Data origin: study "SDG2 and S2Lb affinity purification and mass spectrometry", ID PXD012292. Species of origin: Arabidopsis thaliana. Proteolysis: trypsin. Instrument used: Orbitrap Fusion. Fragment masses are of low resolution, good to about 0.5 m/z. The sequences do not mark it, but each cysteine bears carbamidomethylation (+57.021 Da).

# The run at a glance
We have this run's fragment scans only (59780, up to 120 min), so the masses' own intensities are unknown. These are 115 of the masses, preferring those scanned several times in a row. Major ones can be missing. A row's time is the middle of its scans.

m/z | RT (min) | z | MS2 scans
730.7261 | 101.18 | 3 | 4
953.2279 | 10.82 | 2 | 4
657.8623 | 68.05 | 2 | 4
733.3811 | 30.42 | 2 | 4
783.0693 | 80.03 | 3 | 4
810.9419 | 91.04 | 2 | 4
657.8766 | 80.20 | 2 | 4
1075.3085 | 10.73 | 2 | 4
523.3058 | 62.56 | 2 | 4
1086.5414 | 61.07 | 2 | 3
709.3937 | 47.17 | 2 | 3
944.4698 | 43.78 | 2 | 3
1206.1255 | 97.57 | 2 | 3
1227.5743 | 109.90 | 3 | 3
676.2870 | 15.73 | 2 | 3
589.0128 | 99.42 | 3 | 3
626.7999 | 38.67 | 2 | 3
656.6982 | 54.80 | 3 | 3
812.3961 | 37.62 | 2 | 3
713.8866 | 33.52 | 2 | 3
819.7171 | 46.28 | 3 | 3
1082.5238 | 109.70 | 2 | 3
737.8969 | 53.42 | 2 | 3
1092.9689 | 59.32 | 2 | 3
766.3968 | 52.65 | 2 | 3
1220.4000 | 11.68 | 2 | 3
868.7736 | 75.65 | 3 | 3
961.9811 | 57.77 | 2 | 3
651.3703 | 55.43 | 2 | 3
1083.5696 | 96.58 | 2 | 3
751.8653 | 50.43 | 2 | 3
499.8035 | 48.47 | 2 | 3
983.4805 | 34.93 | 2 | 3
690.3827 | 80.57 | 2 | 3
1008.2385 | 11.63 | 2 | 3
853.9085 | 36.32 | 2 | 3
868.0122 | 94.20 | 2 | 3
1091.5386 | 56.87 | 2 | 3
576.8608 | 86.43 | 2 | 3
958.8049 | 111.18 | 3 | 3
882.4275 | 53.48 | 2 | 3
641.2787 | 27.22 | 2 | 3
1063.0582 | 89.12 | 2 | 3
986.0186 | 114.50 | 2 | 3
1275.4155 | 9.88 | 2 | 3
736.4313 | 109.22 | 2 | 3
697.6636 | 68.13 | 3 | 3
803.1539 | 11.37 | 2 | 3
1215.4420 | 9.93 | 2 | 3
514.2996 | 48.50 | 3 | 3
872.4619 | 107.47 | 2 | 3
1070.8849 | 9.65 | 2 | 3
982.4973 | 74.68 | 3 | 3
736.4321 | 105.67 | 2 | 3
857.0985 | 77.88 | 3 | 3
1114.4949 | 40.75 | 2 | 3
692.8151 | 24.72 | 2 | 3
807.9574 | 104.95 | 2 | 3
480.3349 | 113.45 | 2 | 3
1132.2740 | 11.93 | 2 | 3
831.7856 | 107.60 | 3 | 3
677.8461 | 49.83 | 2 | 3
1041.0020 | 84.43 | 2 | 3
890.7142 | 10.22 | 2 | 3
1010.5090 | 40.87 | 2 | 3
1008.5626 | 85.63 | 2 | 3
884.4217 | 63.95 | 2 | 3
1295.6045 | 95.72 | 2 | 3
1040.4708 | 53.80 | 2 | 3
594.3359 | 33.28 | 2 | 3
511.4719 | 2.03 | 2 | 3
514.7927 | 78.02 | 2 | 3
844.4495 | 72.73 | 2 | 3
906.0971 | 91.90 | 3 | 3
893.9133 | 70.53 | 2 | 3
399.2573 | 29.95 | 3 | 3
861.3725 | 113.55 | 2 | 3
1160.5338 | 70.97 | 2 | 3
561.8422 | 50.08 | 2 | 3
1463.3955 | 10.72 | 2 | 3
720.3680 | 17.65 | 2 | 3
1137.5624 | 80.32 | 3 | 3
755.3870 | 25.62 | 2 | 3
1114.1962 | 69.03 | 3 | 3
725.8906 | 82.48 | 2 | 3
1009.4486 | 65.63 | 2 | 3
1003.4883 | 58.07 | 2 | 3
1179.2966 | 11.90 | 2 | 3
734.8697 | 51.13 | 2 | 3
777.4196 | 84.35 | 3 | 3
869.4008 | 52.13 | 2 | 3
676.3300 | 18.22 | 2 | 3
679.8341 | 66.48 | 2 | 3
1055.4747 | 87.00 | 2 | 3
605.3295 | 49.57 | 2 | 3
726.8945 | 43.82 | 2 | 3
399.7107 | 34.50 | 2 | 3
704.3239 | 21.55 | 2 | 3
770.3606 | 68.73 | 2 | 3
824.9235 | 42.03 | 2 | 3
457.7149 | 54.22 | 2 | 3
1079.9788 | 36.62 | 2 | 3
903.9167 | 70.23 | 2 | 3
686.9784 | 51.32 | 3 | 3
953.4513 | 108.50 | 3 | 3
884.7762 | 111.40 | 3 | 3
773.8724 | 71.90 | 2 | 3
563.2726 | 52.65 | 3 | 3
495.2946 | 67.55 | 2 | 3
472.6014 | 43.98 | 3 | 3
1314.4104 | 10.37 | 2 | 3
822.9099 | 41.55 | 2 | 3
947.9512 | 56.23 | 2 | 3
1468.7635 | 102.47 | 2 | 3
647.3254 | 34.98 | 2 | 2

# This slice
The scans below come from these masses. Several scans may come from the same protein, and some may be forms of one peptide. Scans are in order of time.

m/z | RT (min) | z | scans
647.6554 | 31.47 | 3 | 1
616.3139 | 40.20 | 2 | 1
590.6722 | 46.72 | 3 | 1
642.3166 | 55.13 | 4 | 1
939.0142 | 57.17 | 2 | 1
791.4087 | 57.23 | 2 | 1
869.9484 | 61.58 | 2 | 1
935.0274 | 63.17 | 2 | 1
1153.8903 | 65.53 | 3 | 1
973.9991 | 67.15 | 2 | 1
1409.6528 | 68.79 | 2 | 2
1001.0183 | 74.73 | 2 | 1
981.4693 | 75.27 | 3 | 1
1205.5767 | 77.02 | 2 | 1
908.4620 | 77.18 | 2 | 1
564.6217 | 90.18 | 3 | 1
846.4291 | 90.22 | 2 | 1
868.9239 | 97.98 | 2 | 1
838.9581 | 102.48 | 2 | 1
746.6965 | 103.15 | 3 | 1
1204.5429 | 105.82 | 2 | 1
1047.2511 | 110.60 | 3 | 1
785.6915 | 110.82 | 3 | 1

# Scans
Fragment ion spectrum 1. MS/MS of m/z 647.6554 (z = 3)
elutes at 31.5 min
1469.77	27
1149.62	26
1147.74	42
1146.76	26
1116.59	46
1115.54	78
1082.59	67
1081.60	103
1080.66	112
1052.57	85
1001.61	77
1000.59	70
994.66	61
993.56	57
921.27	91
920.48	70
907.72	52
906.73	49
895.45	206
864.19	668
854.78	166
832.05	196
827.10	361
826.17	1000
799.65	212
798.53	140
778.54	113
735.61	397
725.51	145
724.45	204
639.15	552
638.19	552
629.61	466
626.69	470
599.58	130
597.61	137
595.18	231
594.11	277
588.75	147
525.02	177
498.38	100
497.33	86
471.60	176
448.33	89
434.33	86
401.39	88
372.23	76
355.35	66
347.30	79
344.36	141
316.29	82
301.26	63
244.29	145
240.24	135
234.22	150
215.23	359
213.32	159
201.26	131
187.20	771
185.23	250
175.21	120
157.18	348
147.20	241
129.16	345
Fragment assignments: 147.20 [y1] | 234.22 [y2] | 347.30 [y3] | 724.45 [y6] | 1000.59 [y8] | 1115.54 [y9] | 1469.77 [y12] | 735.61 [y12^2] | 799.65 [y13^2] | 864.19 [y14^2] | 920.48 [y15^2] | 215.23 [b2] | 344.36 [b3] | 471.60 [b8^2] | 854.78 [b14^2] | 129.16 [y1-18] | 1052.57 [b9-18] | 187.20 [a2] | 316.29 [a3] | 1116.59 [y9+i]
Proposed peptides: {"TLEKPKEDEFTM[Oxidation]ELSK": "secure"}
Source protein: Ubiquitin C-terminal hydrolase 13 (UBP13, Q84WU2)

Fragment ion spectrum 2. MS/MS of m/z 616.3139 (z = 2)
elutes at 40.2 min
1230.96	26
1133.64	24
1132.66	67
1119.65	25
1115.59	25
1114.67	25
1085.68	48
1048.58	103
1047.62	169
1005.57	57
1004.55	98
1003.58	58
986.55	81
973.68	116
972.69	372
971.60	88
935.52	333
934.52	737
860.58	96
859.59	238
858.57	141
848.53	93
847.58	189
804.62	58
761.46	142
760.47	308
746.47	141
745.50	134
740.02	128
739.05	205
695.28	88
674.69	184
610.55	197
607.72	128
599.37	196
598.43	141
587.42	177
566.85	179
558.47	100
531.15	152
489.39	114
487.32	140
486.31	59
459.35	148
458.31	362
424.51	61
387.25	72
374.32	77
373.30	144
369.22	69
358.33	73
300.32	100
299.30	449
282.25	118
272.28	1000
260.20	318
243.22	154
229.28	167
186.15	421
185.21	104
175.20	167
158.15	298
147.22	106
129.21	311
Fragment assignments: -
Proposed peptides: no reliable match

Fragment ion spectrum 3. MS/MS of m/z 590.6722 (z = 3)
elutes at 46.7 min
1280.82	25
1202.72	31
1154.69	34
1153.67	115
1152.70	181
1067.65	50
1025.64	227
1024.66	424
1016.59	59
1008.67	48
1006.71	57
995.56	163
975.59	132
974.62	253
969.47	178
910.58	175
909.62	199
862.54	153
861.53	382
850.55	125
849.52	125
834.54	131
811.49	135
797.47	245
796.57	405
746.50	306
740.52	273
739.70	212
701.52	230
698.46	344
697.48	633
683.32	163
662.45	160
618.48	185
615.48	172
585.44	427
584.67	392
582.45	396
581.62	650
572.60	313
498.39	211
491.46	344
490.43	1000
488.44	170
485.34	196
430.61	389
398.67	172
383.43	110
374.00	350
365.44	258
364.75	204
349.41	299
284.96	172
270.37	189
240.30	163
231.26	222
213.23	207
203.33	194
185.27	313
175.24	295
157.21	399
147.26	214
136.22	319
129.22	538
Fragment assignments: 175.24 [y1] | 490.43 [y4] | 618.48 [y5] | 746.50 [y6] | 374.00 [y6^2] | 861.53 [y7] | 974.62 [y8] | 1202.72 [y10] | 284.96 [b5^2] | 697.48 [b6] | 349.41 [b6^2] | 796.57 [b7] | 398.67 [b7^2] | 909.62 [b8] | 1024.66 [b9] | 1152.70 [b10] | 1280.82 [b11] | 157.21 [y1-18] | 1006.71 [b9-18] | 129.22 [a1] | 584.67 [prec-18^3] | 491.46 [y4+i] | 698.46 [b6+i] | 797.47 [b7+i] | 862.54 [y7+i] | 975.59 [y8+i] | 1025.64 [b9+i] | 1153.67 [b10+i]
Proposed peptides: {"RAVLQEVLDQKPAFR": "secure"}
Source protein: Translation initiation factor eIF2B subunit gamma (At5g19485, Q1G3F7)

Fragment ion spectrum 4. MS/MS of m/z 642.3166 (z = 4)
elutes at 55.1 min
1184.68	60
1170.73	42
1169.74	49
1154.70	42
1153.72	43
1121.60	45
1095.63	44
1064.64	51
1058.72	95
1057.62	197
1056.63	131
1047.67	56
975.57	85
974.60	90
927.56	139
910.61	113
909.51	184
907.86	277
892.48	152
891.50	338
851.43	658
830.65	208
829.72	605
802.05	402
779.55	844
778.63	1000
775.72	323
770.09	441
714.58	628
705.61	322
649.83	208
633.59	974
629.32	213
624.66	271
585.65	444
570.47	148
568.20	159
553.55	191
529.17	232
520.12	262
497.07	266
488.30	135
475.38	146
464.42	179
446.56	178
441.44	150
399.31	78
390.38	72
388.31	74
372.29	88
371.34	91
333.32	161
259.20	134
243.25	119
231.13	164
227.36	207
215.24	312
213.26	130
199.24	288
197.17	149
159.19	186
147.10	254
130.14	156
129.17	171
Fragment assignments: 147.10 [y1] | 333.32 [y2] | 475.38 [y4] | 927.56 [y8] | 464.42 [y8^2] | 1056.63 [y9] | 1169.74 [y10] | 649.83 [y11^2] | 714.58 [y12^2] | 778.63 [y13^2] | 829.72 [y14^2] | 553.55 [y14^3] | 629.32 [y16^3] | 775.72 [y21^3] | 243.25 [b2] | 570.47 [b11^2] | 129.17 [y1-18] | 1153.72 [y21-18^2] | 891.50 [b9-18] | 1121.60 [b11-18] | 215.24 [a2] | 909.51 [b9 or y8-18] | 159.19 [W immonium] | 892.48 [b9-18+i] | 1170.73 [y10+i]
Proposed peptides: {"ELGTHGSNLTEEELETHTIAAWK": "secure"}
Source protein: Sucrose nonfermenting 4-like protein (SNF4, Q944A6)

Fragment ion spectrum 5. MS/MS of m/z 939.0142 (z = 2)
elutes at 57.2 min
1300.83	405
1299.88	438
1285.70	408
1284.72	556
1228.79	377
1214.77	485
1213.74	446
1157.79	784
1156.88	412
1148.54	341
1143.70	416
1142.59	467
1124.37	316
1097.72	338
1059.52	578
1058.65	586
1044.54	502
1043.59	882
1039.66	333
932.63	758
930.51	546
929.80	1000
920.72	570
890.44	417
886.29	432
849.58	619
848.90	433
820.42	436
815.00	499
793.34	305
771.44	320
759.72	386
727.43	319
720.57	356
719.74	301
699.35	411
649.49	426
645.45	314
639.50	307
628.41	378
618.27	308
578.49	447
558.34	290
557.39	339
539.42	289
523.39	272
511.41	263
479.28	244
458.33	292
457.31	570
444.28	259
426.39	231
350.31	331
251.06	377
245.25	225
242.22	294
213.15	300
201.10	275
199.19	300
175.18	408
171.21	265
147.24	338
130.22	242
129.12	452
Fragment assignments: 175.18 [y1] | 645.45 [y7] | 1058.65 [y11] | 1157.79 [y12] | 1228.79 [y13] | 1299.88 [y14] | 350.31 [b3] | 479.28 [b4] | 578.49 [b5] | 649.49 [b6] | 720.57 [b7] | 1214.77 [b12-18] | 930.51 [prec-18^2] | 1300.83 [y14+i]
Proposed peptides: {"LHVEVAAVAENVGTAGALR": "secure"}
Source protein: Translation initiation factor eIF2B subunit gamma (At5g19485, Q1G3F7)

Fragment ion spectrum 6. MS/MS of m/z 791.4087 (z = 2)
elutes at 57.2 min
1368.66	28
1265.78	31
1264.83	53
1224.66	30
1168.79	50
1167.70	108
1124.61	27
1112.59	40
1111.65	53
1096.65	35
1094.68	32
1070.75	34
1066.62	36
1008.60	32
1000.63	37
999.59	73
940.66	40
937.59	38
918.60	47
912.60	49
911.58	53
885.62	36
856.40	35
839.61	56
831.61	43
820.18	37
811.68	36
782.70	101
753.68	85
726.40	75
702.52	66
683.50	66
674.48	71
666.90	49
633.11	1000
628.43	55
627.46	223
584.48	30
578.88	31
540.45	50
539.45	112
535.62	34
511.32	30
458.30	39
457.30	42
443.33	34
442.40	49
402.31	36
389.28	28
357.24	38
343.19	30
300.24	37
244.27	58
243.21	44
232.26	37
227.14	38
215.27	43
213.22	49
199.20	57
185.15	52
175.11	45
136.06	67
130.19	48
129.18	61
Fragment assignments: 175.11 [y1] | 232.26 [y2] | 402.31 [y4] | 627.46 [y7] | 839.61 [y9] | 999.59 [y10] | 1070.75 [y11] | 1167.70 [y12] | 584.48 [y12^2] | 1264.83 [y13] | 633.11 [y13^2] | 683.50 [y14^2] | 856.40 [b8] | 215.27 [y2-17] | 199.20 [b2-18] | 300.24 [b3-18] | 937.59 [b9-18] | 782.70 [prec-18^2] | 628.43 [y7+i] | 1000.63 [y10+i] | 1168.79 [y12+i] | 1265.78 [y13+i]
Proposed peptides: {"ESTPPACLVPGAGLGR": "secure"}
Source protein: carnosine N-methyltransferase (AT9943_LOCUS8260, A0A7G2EGS3)

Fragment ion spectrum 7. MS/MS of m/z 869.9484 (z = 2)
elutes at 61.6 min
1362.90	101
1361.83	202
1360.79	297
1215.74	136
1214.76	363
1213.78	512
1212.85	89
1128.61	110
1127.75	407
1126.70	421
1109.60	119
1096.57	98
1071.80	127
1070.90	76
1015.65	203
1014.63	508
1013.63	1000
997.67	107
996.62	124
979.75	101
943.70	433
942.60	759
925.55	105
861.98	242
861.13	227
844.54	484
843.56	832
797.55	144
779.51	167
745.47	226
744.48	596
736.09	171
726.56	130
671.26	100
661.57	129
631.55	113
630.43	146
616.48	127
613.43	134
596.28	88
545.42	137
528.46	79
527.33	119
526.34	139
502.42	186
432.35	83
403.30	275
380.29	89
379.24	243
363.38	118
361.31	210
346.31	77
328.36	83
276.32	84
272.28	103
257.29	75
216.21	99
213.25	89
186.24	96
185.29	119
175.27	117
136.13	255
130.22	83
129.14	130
Fragment assignments: 175.27 [y1] | 403.30 [y3] | 502.42 [y4] | 630.43 [y5] | 744.48 [y6] | 843.56 [y7] | 942.60 [y8] | 1013.63 [y9] | 1126.70 [y10] | 1213.78 [y11] | 1360.79 [y12] | 379.24 [b3] | 526.34 [b4] | 797.55 [b7] | 1109.60 [b10] | 272.28 [y2-17] | 925.55 [y8-17] | 996.62 [y9-17] | 361.31 [b3-18] | 596.28 [b5-17] | 779.51 [b7-18] | 613.43 [b5 or y5-17] | 861.13 [prec-18^2] | 380.29 [b3+i] | 745.47 [y6+i] | 844.54 [y7+i] | 943.70 [y8+i] | 1014.63 [y9+i] | 1214.76 [y11+i] | 1361.83 [y12+i]
Proposed peptides: {"YSQFSLAVVNQVNNR": "secure"}
Source protein: Ubiquitin C-terminal hydrolase 13 (UBP13, Q84WU2)

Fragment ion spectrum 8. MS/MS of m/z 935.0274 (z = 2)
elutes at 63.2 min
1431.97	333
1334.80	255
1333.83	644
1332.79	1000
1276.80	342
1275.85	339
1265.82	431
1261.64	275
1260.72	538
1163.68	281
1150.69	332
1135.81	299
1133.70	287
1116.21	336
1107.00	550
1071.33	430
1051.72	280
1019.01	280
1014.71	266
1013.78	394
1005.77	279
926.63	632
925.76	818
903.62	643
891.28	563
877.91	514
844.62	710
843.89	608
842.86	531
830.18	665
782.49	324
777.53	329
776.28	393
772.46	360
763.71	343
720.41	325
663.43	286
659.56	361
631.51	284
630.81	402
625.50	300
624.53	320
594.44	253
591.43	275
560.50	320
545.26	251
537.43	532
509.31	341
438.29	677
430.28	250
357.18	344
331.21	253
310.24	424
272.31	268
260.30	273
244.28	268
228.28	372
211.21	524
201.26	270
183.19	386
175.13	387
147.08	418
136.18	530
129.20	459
Fragment assignments: 147.08 [y1] | 260.30 [y2] | 331.21 [y3] | 430.28 [y4] | 545.26 [y5] | 1275.85 [y11] | 1332.79 [y12] | 1431.97 [y13] | 830.18 [y15^2] | 211.21 [b2] | 310.24 [b3] | 438.29 [b4] | 537.43 [b5] | 594.44 [b6] | 129.20 [y1-18] | 183.19 [a2] | 663.43 [a7] | 136.18 [Y immonium] | 1276.80 [y11+i] | 1333.83 [y12+i]
Proposed peptides: {"PLVQVGPYDNLKDVALK": "secure"}
Source protein: Sucrose nonfermenting 4-like protein (SNF4, Q944A6)

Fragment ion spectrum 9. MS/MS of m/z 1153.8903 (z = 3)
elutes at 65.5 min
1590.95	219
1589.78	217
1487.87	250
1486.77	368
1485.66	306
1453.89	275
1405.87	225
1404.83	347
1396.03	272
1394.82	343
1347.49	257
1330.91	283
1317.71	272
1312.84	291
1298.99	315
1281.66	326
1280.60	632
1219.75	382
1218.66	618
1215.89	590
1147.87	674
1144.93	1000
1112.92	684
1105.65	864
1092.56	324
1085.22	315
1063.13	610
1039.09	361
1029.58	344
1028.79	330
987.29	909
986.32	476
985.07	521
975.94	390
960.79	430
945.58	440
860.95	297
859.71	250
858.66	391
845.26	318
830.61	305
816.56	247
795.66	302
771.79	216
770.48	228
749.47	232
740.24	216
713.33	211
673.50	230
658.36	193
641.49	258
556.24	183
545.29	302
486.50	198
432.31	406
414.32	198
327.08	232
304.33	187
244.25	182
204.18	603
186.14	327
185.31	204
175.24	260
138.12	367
Fragment assignments: 175.24 [y1] | 304.33 [y2] | 432.31 [y3] | 545.29 [y4] | 673.50 [y5] | 945.58 [y8] | 1105.65 [y9] | 1218.66 [y10] | 1317.71 [y11] | 1404.83 [y12] | 1589.78 [y14] | 795.66 [y14^2] | 975.94 [y17^2] | 414.32 [b4] | 185.31 [a2] | 858.66 [y7 or b8] | 1147.87 [prec-18^3] | 1219.75 [y10+i] | 1405.87 [y12+i] | 1590.95 [y14+i]
Proposed peptides: {"IVNSVVMDHATIGDGCSIQGSVICSNAQLQER via the M+1 peak": "secure"}
Source protein: Translation initiation factor eIF2B subunit gamma (At5g19485, Q1G3F7)

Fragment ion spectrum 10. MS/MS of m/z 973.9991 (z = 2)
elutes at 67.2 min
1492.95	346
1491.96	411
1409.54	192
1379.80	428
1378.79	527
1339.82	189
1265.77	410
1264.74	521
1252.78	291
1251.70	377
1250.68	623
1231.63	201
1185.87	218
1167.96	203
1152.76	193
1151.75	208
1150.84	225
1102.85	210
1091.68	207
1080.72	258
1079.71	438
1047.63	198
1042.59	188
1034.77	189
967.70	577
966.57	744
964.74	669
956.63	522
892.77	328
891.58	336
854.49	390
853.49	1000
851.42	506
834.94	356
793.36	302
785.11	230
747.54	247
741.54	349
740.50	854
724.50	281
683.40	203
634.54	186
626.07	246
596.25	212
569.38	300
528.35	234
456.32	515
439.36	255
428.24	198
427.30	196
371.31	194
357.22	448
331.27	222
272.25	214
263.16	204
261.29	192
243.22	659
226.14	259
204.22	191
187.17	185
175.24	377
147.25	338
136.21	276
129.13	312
Fragment assignments: 175.24 [y1] | 853.49 [y7] | 966.57 [y8] | 1079.71 [y9] | 1264.74 [y11] | 1378.79 [y12] | 1491.96 [y13] | 243.22 [b2] | 357.22 [b3] | 456.32 [b4] | 226.14 [b2-17] | 439.36 [b4-17] | 428.24 [a4] | 569.38 [y4 or b5] | 683.40 [y5 or b6] | 740.50 [b7 or y6] | 964.74 [prec-18^2] | 136.21 [Y immonium] | 854.49 [y7+i] | 967.70 [y8+i] | 1080.72 [y9+i] | 1265.77 [y11+i] | 1379.80 [y12+i] | 1492.95 [y13+i]
Proposed peptides: {"NQNVLNGQLLLGNCYAR": "secure"}
Source protein: F18B13.11 protein (F19K16.1, Q9S7T4)

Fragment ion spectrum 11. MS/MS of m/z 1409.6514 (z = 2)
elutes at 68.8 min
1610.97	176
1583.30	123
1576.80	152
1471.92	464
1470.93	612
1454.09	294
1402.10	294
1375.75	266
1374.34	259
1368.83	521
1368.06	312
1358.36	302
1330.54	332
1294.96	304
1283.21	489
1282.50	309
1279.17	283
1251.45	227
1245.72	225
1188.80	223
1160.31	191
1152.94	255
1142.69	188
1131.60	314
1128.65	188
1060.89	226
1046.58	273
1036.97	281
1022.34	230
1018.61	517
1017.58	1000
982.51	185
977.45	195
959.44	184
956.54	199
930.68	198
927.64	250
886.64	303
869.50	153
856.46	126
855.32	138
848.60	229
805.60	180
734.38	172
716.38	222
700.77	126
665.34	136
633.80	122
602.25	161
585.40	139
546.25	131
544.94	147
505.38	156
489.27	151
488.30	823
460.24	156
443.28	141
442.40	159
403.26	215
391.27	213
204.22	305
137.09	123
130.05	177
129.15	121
Fragment assignments: 391.27 [y3] | 488.30 [y4] | 602.25 [y5] | 1017.58 [y9] | 1131.60 [y10] | 1245.72 [y11] | 1470.93 [y13] | 1188.80 [y21^2] | 1374.34 [y24^2] | 734.38 [b6] | 848.60 [b8] | 977.45 [b9] | 129.15 [y1-18] | 130.05 [y1-17] | 585.40 [y5-17] | 959.44 [b9-18] | 1330.54 [b12-18] | 716.38 [y6 or b6-18] | 489.27 [y4+i] | 1018.61 [y9+i] | 1471.92 [y13+i]
Proposed peptides: {"ALEEQYGGEEELPQNNPGFNNPPFK": "secure"}
Source protein: Ubiquitin C-terminal hydrolase 13 (UBP13, Q84WU2)

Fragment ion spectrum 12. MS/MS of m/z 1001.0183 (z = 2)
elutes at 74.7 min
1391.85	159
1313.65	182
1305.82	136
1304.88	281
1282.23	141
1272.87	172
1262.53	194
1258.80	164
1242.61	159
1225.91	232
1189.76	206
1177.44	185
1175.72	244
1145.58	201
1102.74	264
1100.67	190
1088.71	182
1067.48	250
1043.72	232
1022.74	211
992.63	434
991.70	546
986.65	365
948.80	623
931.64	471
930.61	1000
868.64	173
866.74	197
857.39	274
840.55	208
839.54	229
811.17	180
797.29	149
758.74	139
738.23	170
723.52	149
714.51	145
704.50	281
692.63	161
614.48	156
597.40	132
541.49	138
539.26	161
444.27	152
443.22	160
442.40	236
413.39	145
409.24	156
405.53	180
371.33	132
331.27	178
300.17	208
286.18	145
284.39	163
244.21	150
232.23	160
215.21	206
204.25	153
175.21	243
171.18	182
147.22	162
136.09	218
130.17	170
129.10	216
Fragment assignments: 175.21 [y1] | 232.23 [y2] | 331.27 [y3] | 704.50 [y6] | 930.61 [y8] | 1043.72 [y9] | 1258.80 [y11] | 738.23 [y13^2] | 171.18 [b2] | 300.17 [b3] | 413.39 [b4] | 614.48 [b6] | 857.39 [b8] | 215.21 [y2-17] | 597.40 [b6-17] | 839.54 [b8-18] | 991.70 [prec-18^2] | 136.09 [Y immonium] | 931.64 [y8+i]
Proposed peptides: {"GLEINSENTLPEPYIVGR": "secure"}
Source protein: 2-(3-amino-3-carboxypropyl)histidine synthase subunit 2 (AXX17_At3g54040, A0A178VG74)

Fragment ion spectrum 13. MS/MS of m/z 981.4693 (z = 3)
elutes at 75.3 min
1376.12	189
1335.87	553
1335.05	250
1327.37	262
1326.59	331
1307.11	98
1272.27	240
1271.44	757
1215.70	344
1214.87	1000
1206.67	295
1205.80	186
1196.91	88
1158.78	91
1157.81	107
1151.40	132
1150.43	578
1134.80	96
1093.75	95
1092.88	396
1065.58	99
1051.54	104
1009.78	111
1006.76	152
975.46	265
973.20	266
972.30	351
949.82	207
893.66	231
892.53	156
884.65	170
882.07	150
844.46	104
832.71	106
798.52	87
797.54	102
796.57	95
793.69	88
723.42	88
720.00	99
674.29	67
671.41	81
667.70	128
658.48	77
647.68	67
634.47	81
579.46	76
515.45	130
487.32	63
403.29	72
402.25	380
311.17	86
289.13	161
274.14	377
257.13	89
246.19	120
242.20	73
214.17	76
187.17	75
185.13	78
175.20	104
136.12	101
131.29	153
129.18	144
Fragment assignments: 175.20 [y1] | 1206.67 [y10] | 893.66 [y14^2] | 1006.76 [y16^2] | 1092.88 [y18^2] | 1150.43 [y19^2] | 1214.87 [y20^2] | 1271.44 [y21^2] | 274.14 [b2] | 402.25 [b3] | 515.45 [b4] | 579.46 [b10^2] | 892.53 [y7-17] | 1205.80 [y20-18^2] | 246.19 [a2] | 487.32 [a4] | 884.65 [y14-18^2 or y22-18^3] | 136.12 [Y immonium] | 403.29 [b3+i]
Proposed peptides: {"LCQIEDGDIICYQKPLSIEESEFR": "secure"}
Source protein: Ubiquitin C-terminal hydrolase 13 (UBP13, Q84WU2)

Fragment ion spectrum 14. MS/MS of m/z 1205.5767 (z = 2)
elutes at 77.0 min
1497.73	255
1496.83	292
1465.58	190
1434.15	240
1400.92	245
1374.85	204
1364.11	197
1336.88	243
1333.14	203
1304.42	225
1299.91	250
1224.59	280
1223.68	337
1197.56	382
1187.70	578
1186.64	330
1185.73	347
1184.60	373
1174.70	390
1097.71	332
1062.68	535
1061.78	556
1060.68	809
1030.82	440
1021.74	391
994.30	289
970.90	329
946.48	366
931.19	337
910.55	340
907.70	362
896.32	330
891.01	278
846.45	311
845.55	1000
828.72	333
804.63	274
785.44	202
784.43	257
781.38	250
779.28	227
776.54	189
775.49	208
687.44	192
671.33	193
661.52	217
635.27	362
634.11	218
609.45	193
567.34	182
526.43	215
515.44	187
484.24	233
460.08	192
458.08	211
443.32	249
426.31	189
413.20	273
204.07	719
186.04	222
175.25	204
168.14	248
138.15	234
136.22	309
Fragment assignments: 175.25 [y1] | 635.27 [y5] | 845.55 [y7] | 946.48 [y8] | 1060.68 [y10] | 1223.68 [y11] | 1336.88 [y12] | 1496.83 [y13] | 1097.71 [y20^2] | 1187.70 [b11] | 567.34 [b6-18] | 1197.56 [prec-17^2] | 136.22 [Y immonium] | 846.45 [y7+i] | 1061.78 [y10+i] | 1224.59 [y11+i] | 1497.73 [y13+i]
Proposed peptides: {"ESAPSLDTICLYGGTPIGQQM[Oxidation]R": "probable"}
Source protein: DEAD-box ATP-dependent RNA helicase 53, mitochondrial (RH53, Q9LUW5) (or a close relative)

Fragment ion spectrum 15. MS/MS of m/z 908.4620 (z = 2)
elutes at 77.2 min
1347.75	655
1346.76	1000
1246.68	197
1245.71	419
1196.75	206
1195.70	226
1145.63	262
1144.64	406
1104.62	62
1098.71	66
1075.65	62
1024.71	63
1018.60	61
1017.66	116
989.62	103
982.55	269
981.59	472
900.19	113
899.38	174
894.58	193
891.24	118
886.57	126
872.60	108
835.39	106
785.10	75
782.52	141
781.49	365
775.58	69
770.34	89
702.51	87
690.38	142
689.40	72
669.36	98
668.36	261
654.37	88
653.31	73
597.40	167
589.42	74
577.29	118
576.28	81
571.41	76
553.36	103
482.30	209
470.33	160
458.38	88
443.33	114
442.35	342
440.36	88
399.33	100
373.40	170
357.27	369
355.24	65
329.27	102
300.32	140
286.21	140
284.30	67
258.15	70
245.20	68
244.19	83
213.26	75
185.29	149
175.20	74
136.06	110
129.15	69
Fragment assignments: 175.20 [y1] | 482.30 [y4] | 597.40 [y5] | 668.36 [y6] | 781.49 [y7] | 894.58 [y8] | 981.59 [y9] | 1144.64 [y10] | 1245.71 [y11] | 1346.76 [y12] | 185.29 [b2] | 300.32 [b3] | 357.27 [b4] | 470.33 [b5] | 571.41 [b6] | 835.39 [b8] | 553.36 [b6-18] | 654.37 [b7-18] | 1017.66 [b10-18] | 329.27 [a4] | 442.35 [a5] | 899.38 [prec-18^2] | 136.06 [Y immonium] | 669.36 [y6+i] | 782.52 [y7+i] | 982.55 [y9+i] | 1018.60 [b10-18+i] | 1145.63 [y10+i] | 1246.68 [y11+i] | 1347.75 [y12+i]
Proposed peptides: {"LADGITTYSIIADSYGR": "secure"}
Source protein: DEAD-box ATP-dependent RNA helicase 53, mitochondrial (RH53, Q9LUW5)

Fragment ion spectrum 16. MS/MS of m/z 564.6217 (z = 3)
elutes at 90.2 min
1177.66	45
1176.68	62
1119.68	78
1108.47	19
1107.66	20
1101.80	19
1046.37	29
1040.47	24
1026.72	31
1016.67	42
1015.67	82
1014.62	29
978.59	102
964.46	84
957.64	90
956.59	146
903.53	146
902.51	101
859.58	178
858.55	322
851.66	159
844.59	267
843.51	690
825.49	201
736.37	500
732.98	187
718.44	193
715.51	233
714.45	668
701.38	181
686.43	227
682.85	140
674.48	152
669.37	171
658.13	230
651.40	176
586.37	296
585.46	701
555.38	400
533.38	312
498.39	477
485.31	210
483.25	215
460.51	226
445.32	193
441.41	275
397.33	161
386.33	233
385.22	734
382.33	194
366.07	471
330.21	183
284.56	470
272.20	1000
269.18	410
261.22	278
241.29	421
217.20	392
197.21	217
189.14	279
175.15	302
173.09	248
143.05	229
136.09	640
Fragment assignments: 175.15 [y1] | 272.20 [y2] | 385.22 [y3] | 498.39 [y4] | 585.46 [y5] | 714.45 [y6] | 843.51 [y7] | 956.59 [y8] | 1119.68 [y9] | 217.20 [b2] | 330.21 [b3] | 445.32 [b4] | 736.37 [b6] | 978.59 [b8] | 1107.66 [b9] | 825.49 [y7-18] | 718.44 [b6-18] | 1176.68 [b10-18] | 189.14 [a2] | 136.09 [Y immonium] | 386.33 [y3+i] | 586.37 [y5+i] | 715.51 [y6+i] | 844.59 [y7+i] | 957.64 [y8+i] | 1177.66 [b10-18+i]
Proposed peptides: {"SELDQYLEESLIPR": "secure"}
Source protein: F18B13.11 protein (F19K16.1, Q9S7T4)

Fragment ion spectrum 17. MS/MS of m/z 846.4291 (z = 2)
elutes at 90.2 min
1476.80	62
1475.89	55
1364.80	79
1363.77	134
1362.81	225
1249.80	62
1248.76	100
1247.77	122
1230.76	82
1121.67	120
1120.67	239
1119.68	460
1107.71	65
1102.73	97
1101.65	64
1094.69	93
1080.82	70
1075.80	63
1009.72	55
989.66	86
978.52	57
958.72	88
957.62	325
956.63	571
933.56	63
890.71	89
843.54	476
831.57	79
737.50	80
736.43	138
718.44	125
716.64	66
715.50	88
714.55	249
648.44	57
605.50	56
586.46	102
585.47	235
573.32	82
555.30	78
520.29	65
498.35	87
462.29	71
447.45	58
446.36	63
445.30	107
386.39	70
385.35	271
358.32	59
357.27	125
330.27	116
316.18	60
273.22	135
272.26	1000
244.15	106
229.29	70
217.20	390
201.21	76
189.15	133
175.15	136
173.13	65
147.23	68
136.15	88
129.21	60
The same neutral mass as scan 16, at another charge and at about the same time. The peaks in common include scan 16's y2, y3, y4, y5, y6, y7, y8 and y9.
Fragment assignments: 175.15 [y1] | 272.26 [y2] | 385.35 [y3] | 498.35 [y4] | 585.47 [y5] | 714.55 [y6] | 843.54 [y7] | 956.63 [y8] | 1119.68 [y9] | 1247.77 [y10] | 1362.81 [y11] | 1475.89 [y12] | 217.20 [b2] | 330.27 [b3] | 445.30 [b4] | 573.32 [b5] | 736.43 [b6] | 978.52 [b8] | 1107.71 [b9] | 1101.65 [y9-18] | 1102.73 [y9-17] | 1230.76 [y10-17] | 555.30 [b5-18] | 718.44 [b6-18] | 831.57 [b7-18] | 189.15 [a2] | 136.15 [Y immonium] | 386.39 [y3+i] | 586.46 [y5+i] | 715.50 [y6+i] | 737.50 [b6+i] | 957.62 [y8+i] | 1120.67 [y9+i] | 1248.76 [y10+i] | 1363.77 [y11+i] | 1476.80 [y12+i]
Proposed peptides: {"SELDQYLEESLIPR": "secure"}
Source protein: F18B13.11 protein (F19K16.1, Q9S7T4)

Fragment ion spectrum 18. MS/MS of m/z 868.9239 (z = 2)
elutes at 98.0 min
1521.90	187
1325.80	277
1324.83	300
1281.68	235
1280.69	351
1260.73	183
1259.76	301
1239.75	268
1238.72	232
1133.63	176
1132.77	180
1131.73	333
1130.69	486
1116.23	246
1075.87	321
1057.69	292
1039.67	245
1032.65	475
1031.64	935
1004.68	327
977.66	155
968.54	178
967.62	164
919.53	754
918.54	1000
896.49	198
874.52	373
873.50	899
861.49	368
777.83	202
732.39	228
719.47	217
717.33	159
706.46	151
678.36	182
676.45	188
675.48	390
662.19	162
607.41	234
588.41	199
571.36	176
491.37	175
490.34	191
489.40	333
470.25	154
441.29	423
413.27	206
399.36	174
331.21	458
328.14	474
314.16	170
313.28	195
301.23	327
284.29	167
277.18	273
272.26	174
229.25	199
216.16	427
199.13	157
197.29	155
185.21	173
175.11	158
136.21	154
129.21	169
Fragment assignments: 175.11 [y1] | 489.40 [y4] | 675.48 [y5] | 861.49 [y6] | 918.54 [y7] | 1031.64 [y8] | 1130.69 [y9] | 1259.76 [y10] | 1521.90 [y12] | 216.16 [b2] | 331.21 [b3] | 607.41 [b5] | 706.46 [b6] | 272.26 [y2-17] | 199.13 [b2-17] | 313.28 [b3-18] | 678.36 [a6] | 676.45 [y5+i] | 919.53 [y7+i] | 1032.65 [y8+i] | 1131.73 [y9+i] | 1260.73 [y10+i]
Proposed peptides: {"SQDFEVLGWWSLNR": "secure"}
Source protein: F18B13.11 protein (F19K16.1, Q9S7T4)

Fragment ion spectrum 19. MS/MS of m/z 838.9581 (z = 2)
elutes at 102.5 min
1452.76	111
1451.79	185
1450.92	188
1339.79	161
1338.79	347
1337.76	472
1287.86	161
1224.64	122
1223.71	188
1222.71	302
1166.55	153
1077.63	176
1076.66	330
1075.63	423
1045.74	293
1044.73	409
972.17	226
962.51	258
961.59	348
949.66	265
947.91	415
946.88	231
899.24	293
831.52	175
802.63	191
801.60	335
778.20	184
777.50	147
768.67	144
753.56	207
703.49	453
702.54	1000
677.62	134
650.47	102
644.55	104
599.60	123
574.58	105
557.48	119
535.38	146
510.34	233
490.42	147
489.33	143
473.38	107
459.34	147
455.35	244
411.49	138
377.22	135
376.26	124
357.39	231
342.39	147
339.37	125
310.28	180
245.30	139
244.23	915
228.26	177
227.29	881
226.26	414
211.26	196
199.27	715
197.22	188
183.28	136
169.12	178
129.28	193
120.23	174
Fragment assignments: 244.23 [y2] | 357.39 [y3] | 702.54 [y6] | 801.60 [y7] | 961.59 [y8] | 1075.63 [y9] | 1222.71 [y10] | 1337.76 [y11] | 1450.92 [y12] | 227.29 [b2] | 455.35 [b4] | 129.28 [y1-18] | 226.26 [y2-18] | 339.37 [y3-18] | 199.27 [a2] | 120.23 [F immonium] | 703.49 [y6+i] | 802.63 [y7+i] | 962.51 [y8+i] | 1076.66 [y9+i] | 1223.71 [y10+i] | 1338.79 [y11+i] | 1451.79 [y12+i]
Proposed peptides: {"LLLDFNCVPTFLPK": "secure"}
Source protein: Probable alpha,alpha-trehalose-phosphate synthase [UDP-forming] 9 (TPS9, Q9LRA7)

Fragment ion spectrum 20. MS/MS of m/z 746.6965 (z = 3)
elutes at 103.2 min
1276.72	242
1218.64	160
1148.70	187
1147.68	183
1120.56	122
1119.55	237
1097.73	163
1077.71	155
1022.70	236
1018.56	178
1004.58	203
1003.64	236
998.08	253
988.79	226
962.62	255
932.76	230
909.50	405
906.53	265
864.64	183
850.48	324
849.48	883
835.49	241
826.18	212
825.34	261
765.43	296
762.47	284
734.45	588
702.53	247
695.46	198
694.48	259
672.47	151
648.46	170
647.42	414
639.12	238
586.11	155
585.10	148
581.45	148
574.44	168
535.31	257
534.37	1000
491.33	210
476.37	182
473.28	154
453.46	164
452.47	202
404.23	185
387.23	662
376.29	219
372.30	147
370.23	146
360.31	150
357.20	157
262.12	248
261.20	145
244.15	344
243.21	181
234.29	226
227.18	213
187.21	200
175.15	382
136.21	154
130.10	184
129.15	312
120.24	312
Fragment assignments: 175.15 [y1] | 387.23 [y3] | 534.37 [y4] | 647.42 [y5] | 734.45 [y6] | 849.48 [y7] | 962.62 [y8] | 998.08 [y16^2] | 244.15 [b2] | 404.23 [b3] | 1018.56 [b8] | 1147.68 [b9] | 574.44 [b9^2] | 1276.72 [b10] | 639.12 [b10^2] | 370.23 [y3-17] | 376.29 [a3] | 120.24 [F immonium] | 136.21 [Y immonium] | 535.31 [y4+i] | 648.46 [y5+i] | 850.48 [y7+i]
Proposed peptides: {"DQCYKPILEELDSLFPDR": "secure"}
Source protein: carnosine N-methyltransferase (AT9943_LOCUS8260, A0A7G2EGS3)

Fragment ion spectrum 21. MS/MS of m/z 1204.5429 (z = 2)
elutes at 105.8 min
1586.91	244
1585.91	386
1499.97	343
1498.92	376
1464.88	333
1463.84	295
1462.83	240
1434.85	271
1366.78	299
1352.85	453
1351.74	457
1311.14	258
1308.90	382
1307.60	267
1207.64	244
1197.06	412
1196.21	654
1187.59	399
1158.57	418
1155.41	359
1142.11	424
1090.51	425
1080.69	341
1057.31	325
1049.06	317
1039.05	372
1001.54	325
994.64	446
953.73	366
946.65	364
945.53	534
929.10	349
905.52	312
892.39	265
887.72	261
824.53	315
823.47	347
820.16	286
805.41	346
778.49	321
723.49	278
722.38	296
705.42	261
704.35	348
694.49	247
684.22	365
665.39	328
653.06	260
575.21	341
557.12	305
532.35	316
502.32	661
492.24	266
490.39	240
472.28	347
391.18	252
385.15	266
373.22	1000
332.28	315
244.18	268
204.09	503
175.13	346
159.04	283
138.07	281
Fragment assignments: 175.13 [y1] | 373.22 [y3] | 502.32 [y4] | 665.39 [y5] | 778.49 [y6] | 994.64 [y8] | 1351.74 [y11] | 1498.92 [y12] | 1585.91 [y13] | 1039.05 [y17^2] | 332.28 [b3] | 575.21 [b5] | 722.38 [b6] | 823.47 [b7] | 704.35 [b6-18] | 805.41 [b7-18] | 892.39 [b8-18] | 490.39 [a4] | 694.49 [a6] | 159.04 [W immonium] | 1352.85 [y11+i] | 1499.97 [y12+i] | 1586.91 [y13+i]
Proposed peptides: {"ESDWGFTSFM[Oxidation]PLSELYEPTR": "secure"}
Source protein: Ubiquitin C-terminal hydrolase 13 (UBP13, Q84WU2)

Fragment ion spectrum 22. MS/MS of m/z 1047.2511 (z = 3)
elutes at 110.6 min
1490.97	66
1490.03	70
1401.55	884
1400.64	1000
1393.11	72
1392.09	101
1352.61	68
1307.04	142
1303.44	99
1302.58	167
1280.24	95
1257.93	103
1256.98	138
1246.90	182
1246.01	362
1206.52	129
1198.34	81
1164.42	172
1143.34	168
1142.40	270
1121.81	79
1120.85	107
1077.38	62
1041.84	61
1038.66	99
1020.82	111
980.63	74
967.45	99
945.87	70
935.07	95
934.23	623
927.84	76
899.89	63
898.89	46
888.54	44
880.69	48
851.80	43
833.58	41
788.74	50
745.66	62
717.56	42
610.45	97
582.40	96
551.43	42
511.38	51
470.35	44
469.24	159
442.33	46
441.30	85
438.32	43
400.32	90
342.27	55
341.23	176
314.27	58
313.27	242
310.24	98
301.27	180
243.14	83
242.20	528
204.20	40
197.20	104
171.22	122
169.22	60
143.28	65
Fragment assignments: 717.56 [y7] | 1038.66 [y10] | 1490.03 [y14] | 745.66 [y14^2] | 1020.82 [y19^2] | 1077.38 [y20^2] | 1120.85 [y21^2] | 1164.42 [y22^2] | 1246.01 [y23^2] | 1302.58 [y24^2] | 934.23 [y26^3] | 171.22 [b2] | 242.20 [b3] | 341.23 [b4] | 438.32 [b5] | 143.28 [a2] | 313.27 [a4] | 1400.64 [y26^2 or b14] | 1490.97 [y14+i]
Proposed peptides: {"VAAVPVIYSSLQDGSYPQLLHLASLSGILK": "secure"}
Source protein: Sucrose nonfermenting 4-like protein (SNF4, Q944A6)

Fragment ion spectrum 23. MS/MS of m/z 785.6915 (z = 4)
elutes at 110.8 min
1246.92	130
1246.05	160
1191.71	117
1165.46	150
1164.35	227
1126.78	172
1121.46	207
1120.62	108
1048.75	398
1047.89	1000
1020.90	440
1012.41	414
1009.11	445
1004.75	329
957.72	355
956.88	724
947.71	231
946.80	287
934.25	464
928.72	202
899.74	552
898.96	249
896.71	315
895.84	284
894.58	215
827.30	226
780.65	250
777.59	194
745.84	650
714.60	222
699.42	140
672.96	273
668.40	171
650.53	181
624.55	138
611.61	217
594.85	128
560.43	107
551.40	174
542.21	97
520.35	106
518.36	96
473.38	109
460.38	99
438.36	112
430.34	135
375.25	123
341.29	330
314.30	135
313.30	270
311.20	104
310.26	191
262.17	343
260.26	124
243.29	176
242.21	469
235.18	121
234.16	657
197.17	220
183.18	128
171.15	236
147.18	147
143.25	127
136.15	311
The same neutral mass as scan 22, in a different charge state and at about the same time. Shared peaks include scan 22's b3, b4, b5, y14^2, y19^2, y22^2, y23^2 and y26^3.
Fragment assignments: 147.18 [y1] | 260.26 [y2] | 430.34 [y4] | 745.84 [y14^2] | 827.30 [y15^2] | 898.96 [y17^2] | 956.88 [y18^2] | 1020.90 [y19^2] | 1164.35 [y22^2] | 1246.05 [y23^2] | 934.25 [y26^3] | 171.15 [b2] | 242.21 [b3] | 341.29 [b4] | 438.36 [b5] | 650.53 [b7] | 699.42 [y7-18] | 143.25 [a2] | 313.30 [a4] | 136.15 [Y immonium]
Proposed peptides: {"VAAVPVIYSSLQDGSYPQLLHLASLSGILK": "secure"}
Source protein: Sucrose nonfermenting 4-like protein (SNF4, Q944A6)

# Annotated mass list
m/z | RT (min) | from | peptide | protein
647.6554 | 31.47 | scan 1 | TLEKPKEDEFTM[Oxidation]ELSK | UBP13
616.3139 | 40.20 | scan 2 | unknown | -
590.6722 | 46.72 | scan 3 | RAVLQEVLDQKPAFR | Translation initiation factor eIF2B subunit gamma (Q1G3F7)
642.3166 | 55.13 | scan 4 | ELGTHGSNLTEEELETHTIAAWK | SNF4
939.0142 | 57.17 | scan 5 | LHVEVAAVAENVGTAGALR | Translation initiation factor eIF2B subunit gamma (Q1G3F7)
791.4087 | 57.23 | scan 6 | ESTPPACLVPGAGLGR | carnosine N-methyltransferase (A0A7G2EGS3)
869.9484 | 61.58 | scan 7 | YSQFSLAVVNQVNNR | UBP13
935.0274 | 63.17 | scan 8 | PLVQVGPYDNLKDVALK | SNF4
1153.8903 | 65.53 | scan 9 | IVNSVVMDHATIGDGCSIQGSVICSNAQLQER via the M+1 peak | Translation initiation factor eIF2B subunit gamma (Q1G3F7)
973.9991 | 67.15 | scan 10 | NQNVLNGQLLLGNCYAR | F19K16.1
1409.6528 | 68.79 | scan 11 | ALEEQYGGEEELPQNNPGFNNPPFK | UBP13
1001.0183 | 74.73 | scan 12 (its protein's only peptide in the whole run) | GLEINSENTLPEPYIVGR | 2-(3-amino-3-carboxypropyl)histidine synthase subunit 2 (A0A178VG74) (rests on one peptide)
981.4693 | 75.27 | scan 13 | LCQIEDGDIICYQKPLSIEESEFR | UBP13
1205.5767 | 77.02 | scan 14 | ESAPSLDTICLYGGTPIGQQM[Oxidation]R | RH53 (or a close relative)
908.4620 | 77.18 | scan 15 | LADGITTYSIIADSYGR | RH53
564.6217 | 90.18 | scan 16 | SELDQYLEESLIPR | F19K16.1
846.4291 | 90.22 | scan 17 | SELDQYLEESLIPR | F19K16.1
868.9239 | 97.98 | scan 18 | SQDFEVLGWWSLNR | F19K16.1
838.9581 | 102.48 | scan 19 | LLLDFNCVPTFLPK | TPS9
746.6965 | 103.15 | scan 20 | DQCYKPILEELDSLFPDR | carnosine N-methyltransferase (A0A7G2EGS3)
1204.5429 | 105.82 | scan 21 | ESDWGFTSFM[Oxidation]PLSELYEPTR | UBP13
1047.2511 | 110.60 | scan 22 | VAAVPVIYSSLQDGSYPQLLHLASLSGILK | SNF4
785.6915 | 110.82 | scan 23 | VAAVPVIYSSLQDGSYPQLLHLASLSGILK | SNF4

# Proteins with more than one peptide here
- Scans 1, 7, 11, 13 and 21: 5 peptides of Ubiquitin C-terminal hydrolase 13 (UBP13, Q84WU2). These scans cover residues 116-130, 145-164, 483-507, 763-786 and 807-822 of its 1115 residues.
- Scans 3, 5 and 9: 3 peptides of Translation initiation factor eIF2B subunit gamma (At5g19485, Q1G3F7). These scans cover residues 77-95, 217-231 and 397-428 of its 456 residues.
- Scans 4, 8, 22 and 23: 3 peptides of Sucrose nonfermenting 4-like protein (SNF4, Q944A6). These scans cover residues 221-243, 263-279 and 285-314 of its 487 residues.
- Scans 6 and 20: 2 peptides of carnosine N-methyltransferase (AT9943_LOCUS8260, A0A7G2EGS3). These scans cover residues 665-682 and 685-700 of its 906 residues.
- Scans 10, 16, 17 and 18: 3 peptides of F18B13.11 protein (F19K16.1, Q9S7T4). These scans cover residues 295-311 and 976-1003 of its 1076 residues.
- Scans 14 and 15: 2 peptides of DEAD-box ATP-dependent RNA helicase 53, mitochondrial (RH53, Q9LUW5). These scans cover residues 200-221 and 319-335 of its 616 residues. 1 of the peptides could also come from a close relative.